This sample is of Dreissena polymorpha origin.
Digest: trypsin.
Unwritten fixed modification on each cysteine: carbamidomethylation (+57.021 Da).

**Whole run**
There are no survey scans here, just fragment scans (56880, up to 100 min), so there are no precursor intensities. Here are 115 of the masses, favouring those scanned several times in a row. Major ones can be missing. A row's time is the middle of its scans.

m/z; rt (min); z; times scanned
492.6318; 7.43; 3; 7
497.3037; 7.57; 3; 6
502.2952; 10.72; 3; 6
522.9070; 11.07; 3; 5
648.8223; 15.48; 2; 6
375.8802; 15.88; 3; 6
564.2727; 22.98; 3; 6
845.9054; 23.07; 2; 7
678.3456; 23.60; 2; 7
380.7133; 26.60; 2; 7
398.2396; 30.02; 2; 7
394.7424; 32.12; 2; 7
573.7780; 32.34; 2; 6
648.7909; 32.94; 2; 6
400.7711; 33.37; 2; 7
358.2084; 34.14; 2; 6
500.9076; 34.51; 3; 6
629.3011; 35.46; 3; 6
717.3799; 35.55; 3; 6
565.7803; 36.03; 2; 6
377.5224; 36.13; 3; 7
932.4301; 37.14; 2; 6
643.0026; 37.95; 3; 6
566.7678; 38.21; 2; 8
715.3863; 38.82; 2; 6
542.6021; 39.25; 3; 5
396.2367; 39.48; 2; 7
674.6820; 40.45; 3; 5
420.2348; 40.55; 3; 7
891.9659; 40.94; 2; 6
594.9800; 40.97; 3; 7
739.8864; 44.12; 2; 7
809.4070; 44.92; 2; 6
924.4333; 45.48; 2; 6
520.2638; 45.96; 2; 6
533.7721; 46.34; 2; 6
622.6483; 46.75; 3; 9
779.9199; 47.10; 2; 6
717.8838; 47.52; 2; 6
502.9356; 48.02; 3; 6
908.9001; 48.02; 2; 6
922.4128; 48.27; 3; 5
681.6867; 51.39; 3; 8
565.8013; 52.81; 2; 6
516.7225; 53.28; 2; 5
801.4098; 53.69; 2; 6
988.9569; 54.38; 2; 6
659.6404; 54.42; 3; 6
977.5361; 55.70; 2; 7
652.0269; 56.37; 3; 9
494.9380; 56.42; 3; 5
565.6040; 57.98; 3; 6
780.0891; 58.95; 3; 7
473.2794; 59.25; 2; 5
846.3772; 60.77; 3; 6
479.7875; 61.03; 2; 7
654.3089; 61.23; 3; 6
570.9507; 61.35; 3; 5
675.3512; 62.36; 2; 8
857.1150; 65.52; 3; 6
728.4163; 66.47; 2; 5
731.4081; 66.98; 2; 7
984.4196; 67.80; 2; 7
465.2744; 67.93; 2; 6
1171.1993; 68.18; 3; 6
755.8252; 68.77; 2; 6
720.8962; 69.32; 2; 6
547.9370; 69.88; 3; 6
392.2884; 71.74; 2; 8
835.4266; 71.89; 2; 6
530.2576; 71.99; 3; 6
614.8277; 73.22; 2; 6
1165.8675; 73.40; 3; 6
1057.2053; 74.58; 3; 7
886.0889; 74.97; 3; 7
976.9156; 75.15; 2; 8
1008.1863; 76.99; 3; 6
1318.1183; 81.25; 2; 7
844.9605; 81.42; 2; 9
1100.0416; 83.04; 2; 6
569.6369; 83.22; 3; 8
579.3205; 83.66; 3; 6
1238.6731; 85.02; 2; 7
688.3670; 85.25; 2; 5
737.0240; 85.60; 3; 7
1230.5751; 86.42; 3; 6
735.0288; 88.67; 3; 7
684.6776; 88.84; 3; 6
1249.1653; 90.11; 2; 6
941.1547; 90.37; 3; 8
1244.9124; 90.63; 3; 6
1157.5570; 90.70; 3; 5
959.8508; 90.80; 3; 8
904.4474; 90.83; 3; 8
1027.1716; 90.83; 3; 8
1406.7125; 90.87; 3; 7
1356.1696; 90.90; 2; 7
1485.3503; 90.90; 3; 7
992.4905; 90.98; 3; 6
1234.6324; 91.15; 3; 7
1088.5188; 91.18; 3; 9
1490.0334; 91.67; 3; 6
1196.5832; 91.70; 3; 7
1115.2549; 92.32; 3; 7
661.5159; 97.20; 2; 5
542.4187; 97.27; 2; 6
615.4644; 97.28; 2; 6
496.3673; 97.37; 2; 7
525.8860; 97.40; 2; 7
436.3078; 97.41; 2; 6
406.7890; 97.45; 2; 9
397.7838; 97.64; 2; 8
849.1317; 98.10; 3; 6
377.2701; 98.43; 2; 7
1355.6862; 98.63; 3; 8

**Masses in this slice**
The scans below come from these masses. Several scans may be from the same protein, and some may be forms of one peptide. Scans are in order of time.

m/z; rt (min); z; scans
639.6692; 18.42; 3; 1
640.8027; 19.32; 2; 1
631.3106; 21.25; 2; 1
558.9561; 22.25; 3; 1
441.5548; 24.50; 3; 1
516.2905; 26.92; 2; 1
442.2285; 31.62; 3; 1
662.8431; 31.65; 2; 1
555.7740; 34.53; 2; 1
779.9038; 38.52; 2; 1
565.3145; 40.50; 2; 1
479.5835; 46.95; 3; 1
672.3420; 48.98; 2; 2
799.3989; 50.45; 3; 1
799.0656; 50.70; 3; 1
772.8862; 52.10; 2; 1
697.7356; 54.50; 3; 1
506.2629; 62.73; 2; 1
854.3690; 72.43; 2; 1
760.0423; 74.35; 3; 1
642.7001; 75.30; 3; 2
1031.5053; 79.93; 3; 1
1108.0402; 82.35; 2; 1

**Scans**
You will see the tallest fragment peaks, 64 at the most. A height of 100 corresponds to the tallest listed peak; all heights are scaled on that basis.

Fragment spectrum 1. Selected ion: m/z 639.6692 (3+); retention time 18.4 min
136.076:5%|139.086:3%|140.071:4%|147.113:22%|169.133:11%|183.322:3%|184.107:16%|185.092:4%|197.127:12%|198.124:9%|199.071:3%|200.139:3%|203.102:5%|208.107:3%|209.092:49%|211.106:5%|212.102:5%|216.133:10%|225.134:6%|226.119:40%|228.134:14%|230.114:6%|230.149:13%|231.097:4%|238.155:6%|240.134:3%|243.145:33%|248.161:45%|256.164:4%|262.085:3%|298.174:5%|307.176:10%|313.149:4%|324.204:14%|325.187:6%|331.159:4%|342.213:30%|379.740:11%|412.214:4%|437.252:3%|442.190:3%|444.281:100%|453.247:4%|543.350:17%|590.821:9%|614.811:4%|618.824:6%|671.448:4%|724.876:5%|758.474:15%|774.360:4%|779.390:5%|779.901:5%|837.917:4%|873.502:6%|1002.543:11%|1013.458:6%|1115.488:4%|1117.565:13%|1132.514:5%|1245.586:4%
Fragment assignments:
| m/z | ion |
|---|---|
| 147.113 | y1 |
| 169.133 | internal-VP-CO |
| 185.092 | internal-TT-H2O |
| 197.127 | internal-VP |
| 198.124 | internal-SK-H2O |
| 200.139 | internal-VQ-CO |
| 203.102 | internal-TT |
| 212.102 | internal-QT-H2O |
| 216.133 | internal-SK |
| 225.134 | b2-H2O |
| 226.119 | b2-NH3 |
| 228.134 | internal-VQ |
| 230.114 | internal-QT |
| 230.149 | y2-H2O |
| 243.145 | b2 |
| 248.161 | y2 |
| 298.174 | internal-PVT |
| 313.149 | internal-QTT-H2O |
| 324.204 | b3-H2O |
| 325.187 | b3-NH3 |
| 331.159 | internal-QTT |
| 342.213 | b3 |
| 379.740 | y7(2+) |
| 437.252 | y8(2+) |
| 444.281 | y4 |
| 453.247 | b4-NH3 |
| 543.350 | y5 |
| 614.811 | y11-NH3(2+) |
| 671.448 | y6 |
| 758.474 | y7 |
| 779.390 | y14-H2O(2+) |
| 837.917 | y15(2+) |
| 873.502 | y8 |
| 1002.543 | y9 |
| 1117.565 | y10 |
Proposed sequence: NKVQTTQDEDSKVPVTK - 99%

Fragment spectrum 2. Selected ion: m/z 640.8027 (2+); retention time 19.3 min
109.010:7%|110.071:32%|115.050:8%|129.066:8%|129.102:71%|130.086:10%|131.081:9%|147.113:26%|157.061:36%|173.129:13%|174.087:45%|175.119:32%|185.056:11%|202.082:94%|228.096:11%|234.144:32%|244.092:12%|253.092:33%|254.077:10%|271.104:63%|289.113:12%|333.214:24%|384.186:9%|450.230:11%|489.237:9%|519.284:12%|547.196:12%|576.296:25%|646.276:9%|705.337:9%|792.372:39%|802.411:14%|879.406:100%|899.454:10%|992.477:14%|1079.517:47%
Fragment assignments:
| m/z | ion |
|---|---|
| 129.102 | y1-H2O |
| 130.086 | y1-NH3 |
| 147.113 | y1 |
| 174.087 | a2 |
| 185.056 | b2-NH3 |
| 202.082 | b2 |
| 234.144 | y2 |
| 244.092 | internal-EN |
| 271.104 | b3-H2O |
| 289.113 | b3 |
| 333.214 | y3 |
| 384.186 | b4-H2O |
| 489.237 | b5 |
| 576.296 | y5 |
| 705.337 | y6 |
| 792.372 | y7 |
| 879.406 | y8 |
| 992.477 | y9 |
| 1079.517 | y10 |
Proposed sequence: NSSISSENEVSK - 99%

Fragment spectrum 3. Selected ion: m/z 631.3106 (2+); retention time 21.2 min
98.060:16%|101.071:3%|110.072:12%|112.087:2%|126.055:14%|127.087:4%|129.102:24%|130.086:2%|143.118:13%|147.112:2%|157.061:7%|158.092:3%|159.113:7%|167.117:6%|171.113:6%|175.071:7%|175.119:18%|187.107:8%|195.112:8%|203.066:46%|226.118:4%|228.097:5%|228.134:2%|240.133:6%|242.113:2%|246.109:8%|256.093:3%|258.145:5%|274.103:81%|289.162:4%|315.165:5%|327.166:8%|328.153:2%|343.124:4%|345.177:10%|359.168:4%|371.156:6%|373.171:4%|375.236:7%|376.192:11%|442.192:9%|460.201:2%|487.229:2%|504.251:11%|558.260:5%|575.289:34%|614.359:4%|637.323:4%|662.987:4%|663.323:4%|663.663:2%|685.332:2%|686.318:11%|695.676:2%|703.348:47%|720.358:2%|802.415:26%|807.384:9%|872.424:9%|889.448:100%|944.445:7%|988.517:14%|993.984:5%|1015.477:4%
Fragment assignments:
| m/z | ion |
|---|---|
| 101.071 | Imm-Q |
| 112.087 | Imm-R-NH3 |
| 143.118 | internal-AV-CO |
| 158.092 | y1-NH3 |
| 159.113 | internal-VS-CO |
| 171.113 | internal-AV |
| 175.071 | a2 |
| 175.119 | y1 |
| 187.107 | internal-VS |
| 203.066 | b2 |
| 228.134 | internal-VQ |
| 240.133 | internal-AVS-H2O |
| 246.109 | a3 |
| 256.093 | b3-H2O |
| 258.145 | internal-AVS |
| 274.103 | b3 |
| 289.162 | y2 |
| 315.165 | internal-SVQ |
| 345.177 | a4 |
| 359.168 | y3-NH3 |
| 373.171 | b4 |
| 376.192 | y3 |
| 442.192 | b5-H2O |
| 460.201 | b5 |
| 487.229 | y4-NH3 |
| 504.251 | y4 |
| 558.260 | y5-NH3 |
| 575.289 | y5 |
| 685.332 | y6-H2O |
| 686.318 | y6-NH3 |
| 703.348 | y6 |
| 802.415 | y7 |
| 872.424 | y8-NH3 |
| 889.448 | y8 |
| 988.517 | y9 |
Proposed sequence: SDAVSVQAQSNR - 99%

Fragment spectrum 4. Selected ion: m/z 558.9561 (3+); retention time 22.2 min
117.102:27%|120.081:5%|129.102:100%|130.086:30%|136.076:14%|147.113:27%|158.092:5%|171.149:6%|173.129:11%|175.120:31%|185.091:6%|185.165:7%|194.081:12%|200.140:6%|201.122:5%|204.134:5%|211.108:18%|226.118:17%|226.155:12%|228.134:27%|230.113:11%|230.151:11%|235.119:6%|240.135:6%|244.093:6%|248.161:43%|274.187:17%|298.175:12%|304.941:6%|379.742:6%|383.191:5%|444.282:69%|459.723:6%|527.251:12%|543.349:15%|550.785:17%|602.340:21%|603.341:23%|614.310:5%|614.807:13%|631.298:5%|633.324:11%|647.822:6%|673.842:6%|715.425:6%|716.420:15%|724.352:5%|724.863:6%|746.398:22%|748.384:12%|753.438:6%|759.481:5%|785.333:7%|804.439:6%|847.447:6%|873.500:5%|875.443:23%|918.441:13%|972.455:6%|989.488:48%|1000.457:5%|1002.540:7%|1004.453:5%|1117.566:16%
Compared with scan 1, this peptide measures about 242.14 Da lighter. The peaks in common include scan 1's y1, y2, y4, y5, y7(2+), y8, y9 and y10.
Fragment assignments:
| m/z | ion |
|---|---|
| 129.102 | y1-H2O |
| 130.086 | y1-NH3 |
| 147.113 | y1 |
| 200.140 | a2 |
| 211.108 | b2-NH3 |
| 228.134 | b2 |
| 230.151 | y2-H2O |
| 248.161 | y2 |
| 298.175 | internal-PVT |
| 379.742 | y7(2+) |
| 444.282 | y4 |
| 543.349 | y5 |
| 614.310 | y11-H2O(2+) |
| 614.807 | y11-NH3(2+) |
| 673.842 | y12(2+) |
| 785.333 | b7-NH3 |
| 873.500 | y8 |
| 1002.540 | y9 |
| 1117.566 | y10 |
Proposed sequence: VQTTQDEDSKVPVTK - 99%

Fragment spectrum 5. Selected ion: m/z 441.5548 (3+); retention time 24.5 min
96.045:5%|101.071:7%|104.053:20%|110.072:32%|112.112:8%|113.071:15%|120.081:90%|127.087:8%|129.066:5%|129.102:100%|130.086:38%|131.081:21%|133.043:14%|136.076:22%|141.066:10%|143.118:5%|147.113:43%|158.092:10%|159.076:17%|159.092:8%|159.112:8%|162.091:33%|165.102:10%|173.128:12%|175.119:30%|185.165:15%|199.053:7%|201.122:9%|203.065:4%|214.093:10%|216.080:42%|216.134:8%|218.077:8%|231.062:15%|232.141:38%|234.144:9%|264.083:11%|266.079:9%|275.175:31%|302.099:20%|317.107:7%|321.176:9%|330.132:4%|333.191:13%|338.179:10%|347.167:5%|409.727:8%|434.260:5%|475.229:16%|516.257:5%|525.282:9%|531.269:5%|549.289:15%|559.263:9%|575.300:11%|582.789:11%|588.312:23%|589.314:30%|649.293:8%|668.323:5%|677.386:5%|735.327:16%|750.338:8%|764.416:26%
Fragment assignments:
| m/z | ion |
|---|---|
| 129.102 | y1-H2O |
| 130.086 | y1-NH3 |
| 131.081 | a2 |
| 141.066 | b2-H2O |
| 147.113 | y1 |
| 159.076 | b2 |
| 216.134 | y2-H2O |
| 234.144 | y2 |
| 302.099 | internal-DDA |
| 321.176 | y3 |
| 434.260 | y4 |
| 525.282 | y10(2+) |
| 549.289 | y5 |
| 582.789 | y11(2+) |
| 677.386 | y6 |
| 764.416 | y7 |
Proposed sequence: GTDDAVSKDLSSK - 99%

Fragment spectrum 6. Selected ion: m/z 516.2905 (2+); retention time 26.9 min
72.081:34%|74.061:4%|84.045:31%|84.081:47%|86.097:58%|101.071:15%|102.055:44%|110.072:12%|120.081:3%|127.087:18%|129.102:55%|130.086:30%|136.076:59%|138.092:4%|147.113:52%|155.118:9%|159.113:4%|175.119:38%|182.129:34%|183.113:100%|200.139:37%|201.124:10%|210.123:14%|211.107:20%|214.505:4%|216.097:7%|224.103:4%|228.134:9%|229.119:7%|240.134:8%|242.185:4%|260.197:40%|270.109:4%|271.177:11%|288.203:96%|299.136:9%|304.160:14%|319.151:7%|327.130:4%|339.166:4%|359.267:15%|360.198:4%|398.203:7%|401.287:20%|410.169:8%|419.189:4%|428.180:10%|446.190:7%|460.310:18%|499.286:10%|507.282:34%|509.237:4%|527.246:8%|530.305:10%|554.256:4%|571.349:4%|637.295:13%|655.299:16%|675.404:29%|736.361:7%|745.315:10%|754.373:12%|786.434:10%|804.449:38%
Fragment assignments:
| m/z | ion |
|---|---|
| 72.081 | Imm-V |
| 74.061 | Imm-T |
| 84.045 | Imm-E-H2O |
| 84.081 | Imm-K-NH3 |
| 86.097 | Imm-L/I |
| 101.071 | a1 |
| 102.055 | Imm-E |
| 129.102 | y1-H2O |
| 130.086 | y1-NH3 |
| 147.113 | y1 |
| 200.139 | a2 |
| 210.123 | b2-H2O |
| 211.107 | b2-NH3 |
| 228.134 | b2 |
| 242.185 | y2-H2O |
| 260.197 | y2 |
| 339.166 | b3-H2O |
| 359.267 | y3 |
| 446.190 | internal-ESQT |
| 460.310 | y4 |
| 507.282 | parent-H2O(2+) |
| 554.256 | b5-H2O |
| 571.349 | y5-NH3 |
| 655.299 | b6-H2O |
| 675.404 | y6 |
| 754.373 | b7-H2O |
| 786.434 | y7-H2O |
| 804.449 | y7 |
Proposed sequence: QVESQTVLK - 99%

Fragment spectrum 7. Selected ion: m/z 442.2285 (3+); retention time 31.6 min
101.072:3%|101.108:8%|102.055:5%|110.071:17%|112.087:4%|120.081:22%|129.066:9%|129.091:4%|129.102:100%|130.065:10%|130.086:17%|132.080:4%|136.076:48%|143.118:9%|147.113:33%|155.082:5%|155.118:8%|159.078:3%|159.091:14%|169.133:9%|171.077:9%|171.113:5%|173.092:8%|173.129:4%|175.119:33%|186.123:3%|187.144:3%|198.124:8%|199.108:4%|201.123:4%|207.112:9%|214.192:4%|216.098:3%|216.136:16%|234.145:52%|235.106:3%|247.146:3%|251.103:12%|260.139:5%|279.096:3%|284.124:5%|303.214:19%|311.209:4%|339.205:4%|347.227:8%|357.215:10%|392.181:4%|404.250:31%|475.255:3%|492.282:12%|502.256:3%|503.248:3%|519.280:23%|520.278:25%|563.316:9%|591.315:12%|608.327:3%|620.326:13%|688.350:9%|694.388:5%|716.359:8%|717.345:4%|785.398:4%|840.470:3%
Fragment assignments:
| m/z | ion |
|---|---|
| 101.108 | a1 |
| 129.102 | y1-H2O |
| 130.086 | y1-NH3 |
| 136.076 | Imm-Y |
| 143.118 | internal-GL-CO |
| 147.113 | y1 |
| 171.113 | internal-GL |
| 173.129 | internal-LS-CO |
| 201.123 | internal-LS |
| 207.112 | internal-YA-CO |
| 214.192 | a2 |
| 216.098 | internal-NT |
| 216.136 | y2-H2O |
| 234.145 | y2 |
| 235.106 | internal-YA |
| 251.103 | internal-DY-CO |
| 260.139 | y5(2+) |
| 279.096 | internal-DY |
| 339.205 | b3-H2O |
| 347.227 | y3 |
| 357.215 | b3 |
| 392.181 | internal-LDY |
| 404.250 | y4 |
| 492.282 | a4 |
| 502.256 | y5-NH3 |
| 503.248 | b4-NH3 |
| 519.280 | y5 |
| 520.278 | b4 |
| 563.316 | a5 |
| 591.315 | b5 |
| 620.326 | y6 |
| 716.359 | y7-H2O |
| 717.345 | y7-NH3 |
Proposed sequence: KLDYANTDGLSK - 99%

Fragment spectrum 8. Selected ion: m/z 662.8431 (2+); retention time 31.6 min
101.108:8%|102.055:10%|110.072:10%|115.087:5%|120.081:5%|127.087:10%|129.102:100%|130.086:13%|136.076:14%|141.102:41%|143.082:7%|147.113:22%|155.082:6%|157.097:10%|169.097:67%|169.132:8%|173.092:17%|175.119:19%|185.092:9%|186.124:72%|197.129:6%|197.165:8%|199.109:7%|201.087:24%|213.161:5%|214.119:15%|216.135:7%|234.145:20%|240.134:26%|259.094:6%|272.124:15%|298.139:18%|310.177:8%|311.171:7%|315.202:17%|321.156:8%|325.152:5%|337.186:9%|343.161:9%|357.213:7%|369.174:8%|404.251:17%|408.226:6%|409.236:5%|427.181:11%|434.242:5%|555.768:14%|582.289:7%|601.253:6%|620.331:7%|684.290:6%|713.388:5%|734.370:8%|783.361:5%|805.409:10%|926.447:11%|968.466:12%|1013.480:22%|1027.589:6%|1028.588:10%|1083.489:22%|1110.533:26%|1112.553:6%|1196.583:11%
The same neutral mass as scan 7, in a different charge state and at about the same time. Shared peaks include that scan's b3, y1, y2, y4 and y6.
Fragment assignments:
| m/z | ion |
|---|---|
| 101.108 | a1 |
| 129.102 | y1-H2O |
| 130.086 | y1-NH3 |
| 136.076 | Imm-Y |
| 147.113 | y1 |
| 216.135 | y2-H2O |
| 234.145 | y2 |
| 357.213 | b3 |
| 404.251 | y4 |
| 620.331 | y6 |
| 734.370 | y7 |
| 805.409 | y8 |
| 968.466 | y9 |
| 1083.489 | y10 |
| 1196.583 | y11 |
Proposed sequence: KLDYANTDGLSK - 99%
Likely interfering peptide: NVPSGTEETVYK (2+), giving b2 214.119, y2 310.177, b3 311.171, y8 926.447, y9 1013.480, y10 1110.533

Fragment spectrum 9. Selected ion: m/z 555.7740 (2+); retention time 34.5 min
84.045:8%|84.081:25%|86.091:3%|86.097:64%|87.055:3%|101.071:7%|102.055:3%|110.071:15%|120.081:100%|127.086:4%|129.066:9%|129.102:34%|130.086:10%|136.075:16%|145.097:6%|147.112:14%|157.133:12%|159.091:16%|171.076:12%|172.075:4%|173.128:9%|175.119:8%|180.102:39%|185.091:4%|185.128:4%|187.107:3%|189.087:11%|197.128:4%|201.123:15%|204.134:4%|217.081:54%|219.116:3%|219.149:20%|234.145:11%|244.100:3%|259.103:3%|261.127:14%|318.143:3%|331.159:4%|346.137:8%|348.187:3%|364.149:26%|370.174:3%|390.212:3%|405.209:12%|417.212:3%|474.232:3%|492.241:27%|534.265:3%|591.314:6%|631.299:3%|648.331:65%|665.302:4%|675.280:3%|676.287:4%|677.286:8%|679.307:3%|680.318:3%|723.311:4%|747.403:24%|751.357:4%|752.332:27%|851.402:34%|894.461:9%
Fragment assignments:
| m/z | ion |
|---|---|
| 84.081 | Imm-K-NH3 |
| 87.055 | Imm-N |
| 120.081 | Imm-F |
| 129.102 | y1-H2O |
| 130.086 | y1-NH3 |
| 147.112 | y1 |
| 187.107 | internal-VS |
| 189.087 | a2 |
| 217.081 | b2 |
| 234.145 | y2 |
| 259.103 | internal-SGN |
| 331.159 | y3-NH3 |
| 346.137 | b3-H2O |
| 348.187 | y3 |
| 364.149 | b3 |
| 405.209 | y4 |
| 474.232 | y5-H2O |
| 492.241 | y5 |
| 591.314 | y6 |
| 631.299 | y7-NH3 |
| 648.331 | y7 |
| 747.403 | y8 |
| 894.461 | y9 |
Proposed sequence: TDFVGVSGNSK - 99%
Likely interfering peptide: LM[Oxidation]VSMSTGNR (2+), giving y1 175.119, b2 261.127, y5 534.265, b6 665.302, y7 752.332, y8 851.402

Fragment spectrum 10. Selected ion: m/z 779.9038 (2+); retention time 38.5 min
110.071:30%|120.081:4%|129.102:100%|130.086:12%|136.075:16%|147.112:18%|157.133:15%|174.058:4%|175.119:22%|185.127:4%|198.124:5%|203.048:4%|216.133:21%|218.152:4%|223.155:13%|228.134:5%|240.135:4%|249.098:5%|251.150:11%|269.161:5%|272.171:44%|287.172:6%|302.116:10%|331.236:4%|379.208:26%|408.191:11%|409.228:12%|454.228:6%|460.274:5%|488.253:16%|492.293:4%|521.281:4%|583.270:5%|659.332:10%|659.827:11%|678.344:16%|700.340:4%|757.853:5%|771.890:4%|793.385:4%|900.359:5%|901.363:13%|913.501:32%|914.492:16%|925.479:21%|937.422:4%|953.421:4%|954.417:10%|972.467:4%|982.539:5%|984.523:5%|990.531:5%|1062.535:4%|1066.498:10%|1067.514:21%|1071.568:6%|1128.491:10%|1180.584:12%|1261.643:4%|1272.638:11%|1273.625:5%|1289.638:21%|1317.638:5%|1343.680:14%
Fragment assignments:
| m/z | ion |
|---|---|
| 129.102 | y1-H2O |
| 130.086 | y1-NH3 |
| 147.112 | y1 |
| 198.124 | b2-H2O |
| 216.133 | b2 |
| 218.152 | y2 |
| 269.161 | b3-H2O |
| 287.172 | b3 |
| 331.236 | y3 |
| 454.228 | internal-PNLE |
| 460.274 | y4 |
| 488.253 | b5 |
| 583.270 | internal-PNLEE |
| 913.501 | y8 |
| 984.523 | y9 |
| 1071.568 | y10 |
| 1272.638 | y12 |
| 1343.680 | y13 |
Proposed sequence: SKASNSAPNLEELAK - 99%

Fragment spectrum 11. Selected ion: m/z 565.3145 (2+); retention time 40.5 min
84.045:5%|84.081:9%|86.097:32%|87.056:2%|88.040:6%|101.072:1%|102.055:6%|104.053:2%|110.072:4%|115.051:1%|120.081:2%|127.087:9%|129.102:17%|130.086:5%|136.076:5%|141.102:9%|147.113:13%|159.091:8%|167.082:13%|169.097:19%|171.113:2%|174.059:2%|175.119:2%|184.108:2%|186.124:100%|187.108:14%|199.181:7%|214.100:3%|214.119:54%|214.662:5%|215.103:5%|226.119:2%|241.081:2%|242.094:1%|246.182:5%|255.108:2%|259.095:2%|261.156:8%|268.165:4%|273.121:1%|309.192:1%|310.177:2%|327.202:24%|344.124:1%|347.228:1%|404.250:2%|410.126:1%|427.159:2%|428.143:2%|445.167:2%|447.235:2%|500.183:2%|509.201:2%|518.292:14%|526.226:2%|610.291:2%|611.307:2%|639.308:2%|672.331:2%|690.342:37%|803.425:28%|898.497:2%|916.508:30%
Fragment assignments:
| m/z | ion |
|---|---|
| 84.081 | Imm-K-NH3 |
| 86.097 | Imm-L/I |
| 87.056 | a1 |
| 88.040 | Imm-D |
| 129.102 | y1-H2O |
| 130.086 | y1-NH3 |
| 147.113 | y1 |
| 171.113 | internal-IG |
| 186.124 | a2 |
| 214.119 | b2 |
| 246.182 | y2 |
| 255.108 | internal-NGT-H2O |
| 273.121 | internal-NGT |
| 309.192 | b3-H2O |
| 310.177 | b3-NH3 |
| 327.202 | b3 |
| 347.228 | y3 |
| 404.250 | y4 |
| 518.292 | y5 |
| 672.331 | y7-H2O |
| 690.342 | y7 |
| 803.425 | y8 |
| 898.497 | y9-H2O |
| 916.508 | y9 |
Proposed sequence: NVLIGDNGTVK - 99%

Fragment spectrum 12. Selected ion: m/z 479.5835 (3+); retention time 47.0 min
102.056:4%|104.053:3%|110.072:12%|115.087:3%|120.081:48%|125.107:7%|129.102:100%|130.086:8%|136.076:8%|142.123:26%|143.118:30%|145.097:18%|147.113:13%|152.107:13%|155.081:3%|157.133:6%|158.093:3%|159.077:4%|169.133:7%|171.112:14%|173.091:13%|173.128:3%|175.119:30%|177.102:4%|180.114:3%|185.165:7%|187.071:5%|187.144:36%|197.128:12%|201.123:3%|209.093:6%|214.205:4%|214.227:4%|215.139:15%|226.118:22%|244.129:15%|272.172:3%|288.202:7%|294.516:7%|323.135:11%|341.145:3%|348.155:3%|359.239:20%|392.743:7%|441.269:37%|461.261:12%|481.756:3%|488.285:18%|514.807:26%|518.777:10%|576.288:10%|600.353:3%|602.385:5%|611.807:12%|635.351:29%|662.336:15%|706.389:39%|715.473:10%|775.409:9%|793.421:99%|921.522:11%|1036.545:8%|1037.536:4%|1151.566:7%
Fragment assignments:
| m/z | ion |
|---|---|
| 102.056 | Imm-E |
| 120.081 | Imm-F |
| 145.097 | internal-TA-CO |
| 155.081 | internal-TA-H2O |
| 158.093 | y1-NH3 |
| 159.077 | internal-SA |
| 173.091 | internal-TA |
| 175.119 | y1 |
| 187.071 | internal-AD |
| 187.144 | a2 |
| 197.128 | b2-H2O |
| 215.139 | b2 |
| 244.129 | internal-DK |
| 288.202 | y2 |
| 348.155 | internal-AFE |
| 359.239 | y3 |
| 461.261 | y8(2+) |
| 488.285 | y4 |
| 518.777 | y9(2+) |
| 576.288 | y10(2+) |
| 611.807 | y11(2+) |
| 635.351 | y5 |
| 662.336 | y12(2+) |
| 706.389 | y6 |
| 775.409 | y7-H2O |
| 793.421 | y7 |
| 921.522 | y8 |
| 1036.545 | y9 |
| 1151.566 | y10 |
Proposed sequence: LTADDKSAFEALR - 99%

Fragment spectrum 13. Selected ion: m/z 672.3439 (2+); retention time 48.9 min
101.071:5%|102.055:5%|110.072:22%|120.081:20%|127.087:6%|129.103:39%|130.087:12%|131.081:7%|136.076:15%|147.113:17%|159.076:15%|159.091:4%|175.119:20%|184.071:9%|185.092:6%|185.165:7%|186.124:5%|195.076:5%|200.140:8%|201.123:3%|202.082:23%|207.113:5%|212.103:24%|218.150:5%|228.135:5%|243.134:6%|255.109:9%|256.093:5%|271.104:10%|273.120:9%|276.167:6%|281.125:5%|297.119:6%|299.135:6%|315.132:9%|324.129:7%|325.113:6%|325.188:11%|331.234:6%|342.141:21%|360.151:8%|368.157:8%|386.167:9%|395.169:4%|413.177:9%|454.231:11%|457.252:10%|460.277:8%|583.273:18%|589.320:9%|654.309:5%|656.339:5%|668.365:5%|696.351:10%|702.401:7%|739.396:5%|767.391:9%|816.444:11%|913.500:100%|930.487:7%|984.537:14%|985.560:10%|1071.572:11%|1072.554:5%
Compared with scan 10, the neutral mass is about 215.12 Da lighter. The peaks in common include that scan's y1, y2, y3, y4, y8, y9 and y10.
Fragment assignments:
| m/z | ion |
|---|---|
| 102.055 | Imm-E |
| 129.103 | y1-H2O |
| 130.087 | y1-NH3 |
| 131.081 | a2 |
| 147.113 | y1 |
| 159.076 | b2 |
| 184.071 | internal-SN-H2O |
| 200.140 | y2-H2O |
| 201.123 | y2-NH3 |
| 202.082 | internal-SN |
| 212.103 | internal-PN |
| 218.150 | y2 |
| 228.135 | internal-NL |
| 243.134 | internal-LE |
| 255.109 | b3-H2O |
| 256.093 | b3-NH3 |
| 273.120 | b3 |
| 325.188 | internal-PNL |
| 331.234 | y3 |
| 342.141 | b4-H2O |
| 360.151 | b4 |
| 413.177 | b5-H2O |
| 454.231 | internal-PNLE |
| 457.252 | y8(2+) |
| 460.277 | y4 |
| 583.273 | internal-PNLEE |
| 589.320 | y5 |
| 702.401 | y6 |
| 816.444 | y7 |
| 913.500 | y8 |
| 984.537 | y9 |
| 1071.572 | y10 |
Proposed sequence: ASNSAPNLEELAK - 99%

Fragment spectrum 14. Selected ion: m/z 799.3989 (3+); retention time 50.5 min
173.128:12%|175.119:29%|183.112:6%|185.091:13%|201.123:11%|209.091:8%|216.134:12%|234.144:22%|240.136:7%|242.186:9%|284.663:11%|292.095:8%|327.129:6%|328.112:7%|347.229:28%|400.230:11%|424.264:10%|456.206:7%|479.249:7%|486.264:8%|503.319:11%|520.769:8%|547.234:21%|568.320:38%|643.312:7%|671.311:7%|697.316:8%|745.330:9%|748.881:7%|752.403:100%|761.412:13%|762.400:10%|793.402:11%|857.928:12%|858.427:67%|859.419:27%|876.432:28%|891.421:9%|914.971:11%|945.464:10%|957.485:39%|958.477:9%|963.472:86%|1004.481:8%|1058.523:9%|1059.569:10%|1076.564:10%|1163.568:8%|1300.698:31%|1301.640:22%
Fragment assignments:
| m/z | ion |
|---|---|
| 173.128 | internal-VT-CO |
| 183.112 | internal-VT-H2O |
| 201.123 | internal-VT |
| 216.134 | b2 |
| 234.144 | y2 |
| 347.229 | y3 |
| 479.249 | b9(2+) |
| 503.319 | y5 |
| 520.769 | b10-H2O(2+) |
| 547.234 | b5 |
| 745.330 | b7 |
| 761.412 | y8 |
| 793.402 | parent-NH3(3+) |
| 858.427 | b8 |
| 859.419 | y9-NH3 |
| 876.432 | y9 |
| 945.464 | y10-H2O |
| 957.485 | b9 |
| 963.472 | y10 |
| 1058.523 | b10 |
| 1076.564 | y11 |
| 1163.568 | y12 |
| 1301.640 | b13-H2O |
Proposed sequence: SKESDPTLVTSSSLSN[Deamidated]GSNGVLSK selected as M+1 - 65% / SKESDPTLVTSSSLSNGSN[Deamidated]GVLSK selected as M+1 - 25%

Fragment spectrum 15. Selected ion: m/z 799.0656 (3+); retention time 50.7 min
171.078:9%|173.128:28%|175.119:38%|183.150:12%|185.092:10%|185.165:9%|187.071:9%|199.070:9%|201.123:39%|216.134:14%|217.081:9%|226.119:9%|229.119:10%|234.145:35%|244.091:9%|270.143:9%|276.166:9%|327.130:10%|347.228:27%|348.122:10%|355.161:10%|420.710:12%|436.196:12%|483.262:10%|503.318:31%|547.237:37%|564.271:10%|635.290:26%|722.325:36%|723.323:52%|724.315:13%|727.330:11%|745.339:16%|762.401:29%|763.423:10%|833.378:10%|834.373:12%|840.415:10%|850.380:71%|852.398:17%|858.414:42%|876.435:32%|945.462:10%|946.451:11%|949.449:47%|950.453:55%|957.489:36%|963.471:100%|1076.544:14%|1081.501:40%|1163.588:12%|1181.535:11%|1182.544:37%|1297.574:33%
Fragment assignments:
| m/z | ion |
|---|---|
| 216.134 | b2 |
| 234.145 | y2 |
| 347.228 | y3 |
| 420.710 | b8-H2O(2+) |
| 503.318 | y5 |
| 547.237 | b5 |
| 727.330 | b7-H2O |
| 745.339 | b7 |
| 762.401 | y8 |
| 840.415 | b8-H2O |
| 858.414 | b8 |
| 876.435 | y9 |
| 945.462 | y10-H2O |
| 946.451 | y10-NH3 |
| 957.489 | b9 |
| 963.471 | y10 |
| 1076.544 | y11 |
| 1163.588 | y12 |
Proposed sequence: SKESDPTLVTSSSLSNGSN[Deamidated]GVLSK - 95%

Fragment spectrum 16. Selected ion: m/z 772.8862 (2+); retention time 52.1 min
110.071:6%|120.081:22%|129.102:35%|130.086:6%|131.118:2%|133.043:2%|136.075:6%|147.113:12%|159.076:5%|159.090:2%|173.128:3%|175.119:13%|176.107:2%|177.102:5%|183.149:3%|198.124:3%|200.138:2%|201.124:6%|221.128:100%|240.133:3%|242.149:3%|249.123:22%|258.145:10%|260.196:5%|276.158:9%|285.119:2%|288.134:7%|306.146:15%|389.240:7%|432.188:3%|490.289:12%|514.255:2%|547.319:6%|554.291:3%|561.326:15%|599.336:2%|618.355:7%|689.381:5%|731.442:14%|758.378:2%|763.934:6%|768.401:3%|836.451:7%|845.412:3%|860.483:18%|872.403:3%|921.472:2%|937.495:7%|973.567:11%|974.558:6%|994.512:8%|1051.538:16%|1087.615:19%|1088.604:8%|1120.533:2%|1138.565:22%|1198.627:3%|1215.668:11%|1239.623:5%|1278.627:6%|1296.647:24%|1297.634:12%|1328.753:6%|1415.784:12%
Fragment assignments:
| m/z | ion |
|---|---|
| 120.081 | Imm-F |
| 129.102 | y1-H2O |
| 130.086 | y1-NH3 |
| 147.113 | y1 |
| 159.076 | internal-GT |
| 221.128 | a2 |
| 249.123 | b2 |
| 258.145 | y2-H2O |
| 276.158 | y2 |
| 288.134 | b3-H2O |
| 306.146 | b3 |
| 389.240 | y3 |
| 490.289 | y4 |
| 561.326 | y5 |
| 689.381 | y6 |
| 836.451 | y7 |
| 937.495 | y8 |
| 994.512 | y9 |
| 1051.538 | y10 |
| 1138.565 | y11 |
| 1239.623 | y12 |
| 1278.627 | y13-H2O |
| 1296.647 | y13 |
Proposed sequence: TFGTSGGTFQATIEK - 99%

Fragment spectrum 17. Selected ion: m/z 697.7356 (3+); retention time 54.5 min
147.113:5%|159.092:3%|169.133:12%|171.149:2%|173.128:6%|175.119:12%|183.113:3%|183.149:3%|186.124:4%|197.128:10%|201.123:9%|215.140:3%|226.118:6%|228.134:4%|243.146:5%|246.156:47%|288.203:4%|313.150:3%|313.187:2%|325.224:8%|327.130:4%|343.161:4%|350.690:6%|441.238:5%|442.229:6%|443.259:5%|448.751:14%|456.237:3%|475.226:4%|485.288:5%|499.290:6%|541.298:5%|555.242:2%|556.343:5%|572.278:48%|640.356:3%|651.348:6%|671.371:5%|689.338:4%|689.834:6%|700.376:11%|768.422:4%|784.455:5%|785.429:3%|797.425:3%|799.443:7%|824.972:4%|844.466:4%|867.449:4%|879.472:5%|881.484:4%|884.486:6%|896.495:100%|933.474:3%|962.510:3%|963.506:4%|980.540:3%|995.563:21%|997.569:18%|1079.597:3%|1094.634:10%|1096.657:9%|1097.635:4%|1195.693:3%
Fragment assignments:
| m/z | ion |
|---|---|
| 169.133 | internal-VP-CO |
| 173.128 | a2 |
| 175.119 | y1 |
| 183.113 | b2-H2O |
| 197.128 | internal-VP |
| 201.123 | b2 |
| 228.134 | internal-LN |
| 243.146 | internal-NK |
| 246.156 | y2 |
| 313.187 | internal-NVV |
| 325.224 | internal-PVK |
| 327.130 | internal-PGGD |
| 343.161 | internal-DLN |
| 350.690 | y7(2+) |
| 441.238 | b8-NH3(2+) |
| 442.229 | internal-DLNV |
| 443.259 | b4 |
| 448.751 | y9(2+) |
| 475.226 | y5 |
| 499.290 | b9(2+) |
| 556.343 | b5 |
| 572.278 | y6 |
| 671.371 | b6 |
| 700.376 | y7 |
| 784.455 | b7 |
| 799.443 | y8 |
| 824.972 | y16(2+) |
| 879.472 | y9-NH3 |
| 896.495 | y9 |
| 980.540 | b9-NH3 |
| 995.563 | y10 |
| 997.569 | b9 |
| 1094.634 | y11 |
| 1195.693 | b11 |
Proposed sequence: ISNKLDLNVVVPVKPGGDAR - 99%

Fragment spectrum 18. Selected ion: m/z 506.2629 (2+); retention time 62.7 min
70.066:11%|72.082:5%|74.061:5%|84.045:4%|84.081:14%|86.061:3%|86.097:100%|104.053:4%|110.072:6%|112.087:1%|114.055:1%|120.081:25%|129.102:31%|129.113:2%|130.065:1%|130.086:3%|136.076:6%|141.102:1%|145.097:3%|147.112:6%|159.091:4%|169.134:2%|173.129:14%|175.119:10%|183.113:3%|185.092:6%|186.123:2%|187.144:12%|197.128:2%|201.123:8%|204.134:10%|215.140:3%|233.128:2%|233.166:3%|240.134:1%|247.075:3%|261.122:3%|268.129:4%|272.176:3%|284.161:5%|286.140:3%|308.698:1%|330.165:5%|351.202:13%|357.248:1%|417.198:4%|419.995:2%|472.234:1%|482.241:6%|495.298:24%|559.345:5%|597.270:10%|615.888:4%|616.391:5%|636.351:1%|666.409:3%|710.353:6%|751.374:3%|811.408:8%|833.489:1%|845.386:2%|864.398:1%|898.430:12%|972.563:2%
Fragment assignments:
| m/z | ion |
|---|---|
| 74.061 | Imm-T |
| 84.081 | Imm-K-NH3 |
| 86.097 | Imm-L/I |
| 104.053 | Imm-M |
| 120.081 | Imm-F |
| 129.102 | y1-H2O |
| 130.086 | y1-NH3 |
| 147.112 | y1 |
| 173.129 | a2 |
| 183.113 | b2-H2O |
| 186.123 | y2-H2O |
| 187.144 | internal-TL-CO |
| 197.128 | internal-TL-H2O |
| 201.123 | b2 |
| 204.134 | y2 |
| 215.140 | internal-TL |
| 247.075 | internal-DM |
| 284.161 | b3-H2O |
| 330.165 | internal-TLD |
| 351.202 | y3 |
| 417.198 | internal-STLD |
| 482.241 | y4 |
| 597.270 | y5 |
| 710.353 | y6 |
| 811.408 | y7 |
| 898.430 | y8 |
Proposed sequence: ISTLDMFGK - 99%

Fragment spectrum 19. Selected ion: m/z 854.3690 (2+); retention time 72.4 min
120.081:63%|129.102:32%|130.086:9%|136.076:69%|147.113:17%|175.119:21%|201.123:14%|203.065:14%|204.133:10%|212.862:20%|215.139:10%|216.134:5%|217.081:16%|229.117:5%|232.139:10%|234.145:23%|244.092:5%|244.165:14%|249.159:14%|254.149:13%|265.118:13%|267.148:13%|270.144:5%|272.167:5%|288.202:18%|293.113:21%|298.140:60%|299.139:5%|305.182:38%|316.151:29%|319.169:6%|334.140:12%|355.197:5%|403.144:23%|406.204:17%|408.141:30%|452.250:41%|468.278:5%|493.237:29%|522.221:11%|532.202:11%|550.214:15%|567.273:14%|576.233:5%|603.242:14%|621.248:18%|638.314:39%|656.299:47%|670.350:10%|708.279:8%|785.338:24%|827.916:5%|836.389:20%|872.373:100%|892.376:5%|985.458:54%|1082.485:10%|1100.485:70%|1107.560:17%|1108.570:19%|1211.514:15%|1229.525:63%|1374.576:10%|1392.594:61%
Fragment assignments:
| m/z | ion |
|---|---|
| 136.076 | Imm-Y |
| 175.119 | y1 |
| 201.123 | internal-SI |
| 203.065 | b2 |
| 217.081 | internal-SE |
| 229.117 | internal-DL |
| 232.139 | y2 |
| 265.118 | internal-YE-CO |
| 293.113 | internal-YE |
| 298.140 | b3-H2O |
| 316.151 | b3 |
| 319.169 | y3 |
| 406.204 | y4 |
| 408.141 | internal-YED |
| 493.237 | y5 |
| 656.299 | y6 |
| 785.338 | y7 |
| 872.373 | y8 |
| 985.458 | y9 |
| 1082.485 | y10-H2O |
| 1100.485 | y10 |
| 1211.514 | y11-H2O |
| 1229.525 | y11 |
| 1374.576 | y12-H2O |
| 1392.594 | y12 |
Proposed sequence: DSIYEDLSEYSSSGR - 99%

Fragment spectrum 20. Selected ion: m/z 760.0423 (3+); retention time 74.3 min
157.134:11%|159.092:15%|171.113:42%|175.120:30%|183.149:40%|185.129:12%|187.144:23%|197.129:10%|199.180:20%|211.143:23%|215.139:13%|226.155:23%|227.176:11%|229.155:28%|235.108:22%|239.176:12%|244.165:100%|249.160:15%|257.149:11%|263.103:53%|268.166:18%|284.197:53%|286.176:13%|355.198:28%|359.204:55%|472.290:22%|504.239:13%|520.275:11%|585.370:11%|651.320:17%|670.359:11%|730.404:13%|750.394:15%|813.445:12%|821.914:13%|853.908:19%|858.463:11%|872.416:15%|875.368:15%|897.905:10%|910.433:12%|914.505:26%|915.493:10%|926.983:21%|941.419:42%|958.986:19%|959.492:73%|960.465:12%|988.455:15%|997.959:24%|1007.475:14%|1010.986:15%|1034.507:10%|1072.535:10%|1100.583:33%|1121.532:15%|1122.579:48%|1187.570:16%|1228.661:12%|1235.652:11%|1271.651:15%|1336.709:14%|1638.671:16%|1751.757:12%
Fragment assignments:
| m/z | ion |
|---|---|
| 159.092 | Imm-W |
| 175.120 | y1 |
| 235.108 | a2 |
| 263.103 | b2 |
| 359.204 | y3 |
| 472.290 | y4 |
| 585.370 | y5 |
| 670.359 | y11-H2O(2+) |
| 813.445 | y7 |
| 821.914 | y14-CH4SO(2+) |
| 853.908 | y14(2+) |
| 914.505 | y8 |
| 926.983 | y16-CH4SO(2+) |
| 958.986 | y16(2+) |
| 960.465 | b16(2+) |
| 1100.583 | y9 |
| 1228.661 | y10 |
Proposed sequence: FDVPISDM[Oxidation]EKWTNNLLPSR - 99%

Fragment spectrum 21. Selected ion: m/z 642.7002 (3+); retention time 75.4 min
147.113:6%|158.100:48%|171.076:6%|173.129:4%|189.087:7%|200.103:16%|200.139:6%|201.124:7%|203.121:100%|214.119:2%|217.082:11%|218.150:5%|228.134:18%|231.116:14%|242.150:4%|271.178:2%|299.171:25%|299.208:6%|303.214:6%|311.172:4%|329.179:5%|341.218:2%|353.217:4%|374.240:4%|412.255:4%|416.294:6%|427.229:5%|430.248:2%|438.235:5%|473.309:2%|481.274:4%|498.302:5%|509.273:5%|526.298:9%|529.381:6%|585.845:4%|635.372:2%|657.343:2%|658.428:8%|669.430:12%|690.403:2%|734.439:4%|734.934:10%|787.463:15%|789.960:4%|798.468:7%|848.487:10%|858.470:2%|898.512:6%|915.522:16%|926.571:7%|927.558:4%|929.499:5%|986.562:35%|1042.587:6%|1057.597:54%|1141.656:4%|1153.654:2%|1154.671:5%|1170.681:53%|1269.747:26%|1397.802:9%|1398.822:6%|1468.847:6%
Fragment assignments:
| m/z | ion |
|---|---|
| 147.113 | y1 |
| 189.087 | a2 |
| 200.139 | y2-H2O |
| 201.124 | y2-NH3 |
| 217.082 | b2 |
| 218.150 | y2 |
| 299.208 | y3-H2O |
| 374.240 | y4 |
| 473.309 | y5 |
| 669.430 | y7 |
| 734.439 | y14(2+) |
| 789.960 | y15-H2O(2+) |
| 798.468 | y8 |
| 926.571 | y9 |
| 1154.671 | y11 |
Proposed sequence: TDIQ[Deamidated]SLLDIKEPVVGVAK - 45% / TDIQSLLDIKEPVVGVAK selected as M+1 - 45%

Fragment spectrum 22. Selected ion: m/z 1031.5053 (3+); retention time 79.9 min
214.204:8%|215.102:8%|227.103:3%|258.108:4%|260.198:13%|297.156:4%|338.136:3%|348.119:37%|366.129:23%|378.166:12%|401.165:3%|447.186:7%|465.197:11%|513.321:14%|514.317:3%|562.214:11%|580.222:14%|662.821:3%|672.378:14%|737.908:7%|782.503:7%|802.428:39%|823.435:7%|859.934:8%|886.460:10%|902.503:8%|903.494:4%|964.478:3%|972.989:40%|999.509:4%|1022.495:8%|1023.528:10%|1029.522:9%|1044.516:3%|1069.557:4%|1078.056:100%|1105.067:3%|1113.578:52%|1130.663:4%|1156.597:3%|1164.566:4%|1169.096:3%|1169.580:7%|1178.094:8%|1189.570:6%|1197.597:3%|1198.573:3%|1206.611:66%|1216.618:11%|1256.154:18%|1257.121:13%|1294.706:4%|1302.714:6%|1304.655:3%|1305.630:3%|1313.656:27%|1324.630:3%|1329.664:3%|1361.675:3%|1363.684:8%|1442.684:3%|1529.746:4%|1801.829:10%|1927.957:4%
Fragment assignments:
| m/z | ion |
|---|---|
| 215.102 | internal-VD |
| 227.103 | internal-PE |
| 258.108 | internal-GEA |
| 338.136 | a3 |
| 348.119 | b3-H2O |
| 366.129 | b3 |
| 378.166 | internal-YVD |
| 401.165 | internal-DVGE |
| 447.186 | b4-H2O |
| 465.197 | b4 |
| 513.321 | y5 |
| 562.214 | b5-H2O |
| 580.222 | b5 |
| 737.908 | y13(2+) |
| 782.503 | y7 |
| 802.428 | y14(2+) |
| 859.934 | y15(2+) |
| 964.478 | y17-NH3(2+) |
| 972.989 | y17(2+) |
| 1029.522 | y18(2+) |
| 1069.557 | y19-NH3(2+) |
| 1078.056 | y19(2+) |
| 1105.067 | y20-NH3(2+) |
| 1113.578 | y20(2+) |
| 1169.096 | y21-H2O(2+) |
| 1169.580 | y21-NH3(2+) |
| 1178.094 | y21(2+) |
| 1197.597 | y22-H2O(2+) |
| 1206.611 | y22(2+) |
| 1256.154 | y23(2+) |
| 1294.706 | y12-NH3 |
| 1304.655 | y24-H2O(2+) |
| 1313.656 | y24(2+) |
| 1927.957 | y17-NH3 |
Proposed sequence: DSYVDVGEAPLPEDEYSLAEEIRPLAGR selected as M+2 - 99%

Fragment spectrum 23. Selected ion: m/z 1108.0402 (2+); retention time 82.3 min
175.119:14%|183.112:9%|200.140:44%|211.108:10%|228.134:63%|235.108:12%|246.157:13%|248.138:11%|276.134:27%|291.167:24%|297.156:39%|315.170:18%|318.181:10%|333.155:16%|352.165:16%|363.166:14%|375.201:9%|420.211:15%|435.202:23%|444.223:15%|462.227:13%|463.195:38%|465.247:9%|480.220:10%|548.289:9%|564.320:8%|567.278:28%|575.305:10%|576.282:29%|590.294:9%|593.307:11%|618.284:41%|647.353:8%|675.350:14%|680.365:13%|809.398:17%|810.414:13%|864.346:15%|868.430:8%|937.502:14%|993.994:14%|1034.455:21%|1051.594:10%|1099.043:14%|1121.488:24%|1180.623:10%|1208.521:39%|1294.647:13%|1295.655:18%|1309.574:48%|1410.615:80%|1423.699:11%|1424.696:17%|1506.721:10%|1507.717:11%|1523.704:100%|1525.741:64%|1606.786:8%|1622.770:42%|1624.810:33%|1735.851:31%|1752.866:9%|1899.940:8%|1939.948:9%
Fragment assignments:
| m/z | ion |
|---|---|
| 175.119 | y1 |
| 246.157 | y2 |
| 248.138 | a2 |
| 276.134 | b2 |
| 318.181 | internal-GFL |
| 333.155 | b3 |
| 352.165 | internal-FGF |
| 375.201 | y3 |
| 463.195 | b4-NH3 |
| 465.247 | internal-FGFL |
| 480.220 | b4 |
| 576.282 | b5-NH3 |
| 593.307 | b5 |
| 618.284 | y5 |
| 675.350 | b6-NH3 |
| 864.346 | y7 |
| 868.430 | y16(2+) |
| 1034.455 | y9 |
| 1099.043 | parent-H2O(2+) |
| 1121.488 | y10 |
| 1208.521 | y11 |
| 1309.574 | y12 |
| 1410.615 | y13 |
| 1523.704 | y14 |
| 1622.770 | y15 |
| 1735.851 | y16 |
| 1939.948 | y18 |
Proposed sequence: QFGFLVLTTSSGIMDNEEAR - 99%
Likely interfering peptide: NLSFQVTEDELKEIFEGSK (2+), giving b2 228.134, y3 291.167, y4 420.211, y5 567.278, b5 590.294, y6 680.365, y7 809.398, y8 937.502, y11 1294.647, y12 1423.699

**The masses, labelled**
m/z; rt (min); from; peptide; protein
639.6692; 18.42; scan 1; NKVQTTQDEDSKVPVTK; DH domain-containing protein (A0A9D4JS03)
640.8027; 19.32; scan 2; NSSISSENEVSK; DH domain-containing protein (A0A9D4JS03)
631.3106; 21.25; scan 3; SDAVSVQAQSNR; DH domain-containing protein (A0A9D4JS03)
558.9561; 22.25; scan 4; VQTTQDEDSKVPVTK; DH domain-containing protein (A0A9D4JS03)
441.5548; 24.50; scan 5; GTDDAVSKDLSSK; DH domain-containing protein (A0A9D4JS03)
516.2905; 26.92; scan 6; QVESQTVLK; DH domain-containing protein (A0A9D4JS03)
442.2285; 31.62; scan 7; KLDYANTDGLSK; DH domain-containing protein (A0A9D4JS03)
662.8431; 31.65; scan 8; KLDYANTDGLSK; DH domain-containing protein (A0A9D4JS03)
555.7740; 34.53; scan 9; TDFVGVSGNSK; DH domain-containing protein (A0A9D4JS03)
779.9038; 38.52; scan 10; SKASNSAPNLEELAK; DH domain-containing protein (A0A9D4JS03)
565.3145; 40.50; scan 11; NVLIGDNGTVK; Protein kinase domain-containing protein (A0A9D3YDE7)
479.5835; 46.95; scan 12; LTADDKSAFEALR; DH domain-containing protein (A0A9D4JS03)
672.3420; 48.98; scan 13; ASNSAPNLEELAK; DH domain-containing protein (A0A9D4JS03)
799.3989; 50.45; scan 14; SKESDPTLVTSSSLSN[Deamidated]GSNGVLSK selected as M+1 (uncertain); DH domain-containing protein (A0A9D4JS03)
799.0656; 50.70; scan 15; SKESDPTLVTSSSLSNGSN[Deamidated]GVLSK; DH domain-containing protein (A0A9D4JS03)
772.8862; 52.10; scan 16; TFGTSGGTFQATIEK; DH domain-containing protein (A0A9D4JS03)
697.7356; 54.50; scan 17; ISNKLDLNVVVPVKPGGDAR; DH domain-containing protein (A0A9D4JS03)
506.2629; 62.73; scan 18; ISTLDMFGK; DH domain-containing protein (A0A9D4JS03)
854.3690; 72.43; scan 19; DSIYEDLSEYSSSGR; DH domain-containing protein (A0A9D4JS03)
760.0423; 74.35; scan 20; FDVPISDM[Oxidation]EKWTNNLLPSR; 40S ribosomal protein S15a (A0A9D4LNM8)
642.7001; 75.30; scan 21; TDIQ[Deamidated]SLLDIKEPVVGVAK (uncertain); DH domain-containing protein (A0A9D4JS03)
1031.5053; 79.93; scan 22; DSYVDVGEAPLPEDEYSLAEEIRPLAGR selected as M+2; DH domain-containing protein (A0A9D4JS03)
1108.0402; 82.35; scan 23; QFGFLVLTTSSGIMDNEEAR; 40S ribosomal protein S15a (A0A9D4LNM8)

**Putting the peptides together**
- Scans 1, 2, 3, 4, 5, 6, 7, 8, 9, 10, 12, 13, 14, 15, 16, 17, 18, 19, 21 and 22: 18 peptides of DH domain-containing protein (DPMN_124233, A0A9D4JS03). These scans cover residues 69-80, 84-94, 131-143, 149-166, 169-200, 259-271, 357-368, 486-497, 552-560, 813-836, 843-857, 967-986, 1060-1087, 1200-1214 and 1237-1245 of its 1390 residues.
- Scans 20 and 23: 2 peptides of 40S ribosomal protein S15a (DPMN_024297, A0A9D4LNM8). These scans cover residues 79-117 of its 130 residues.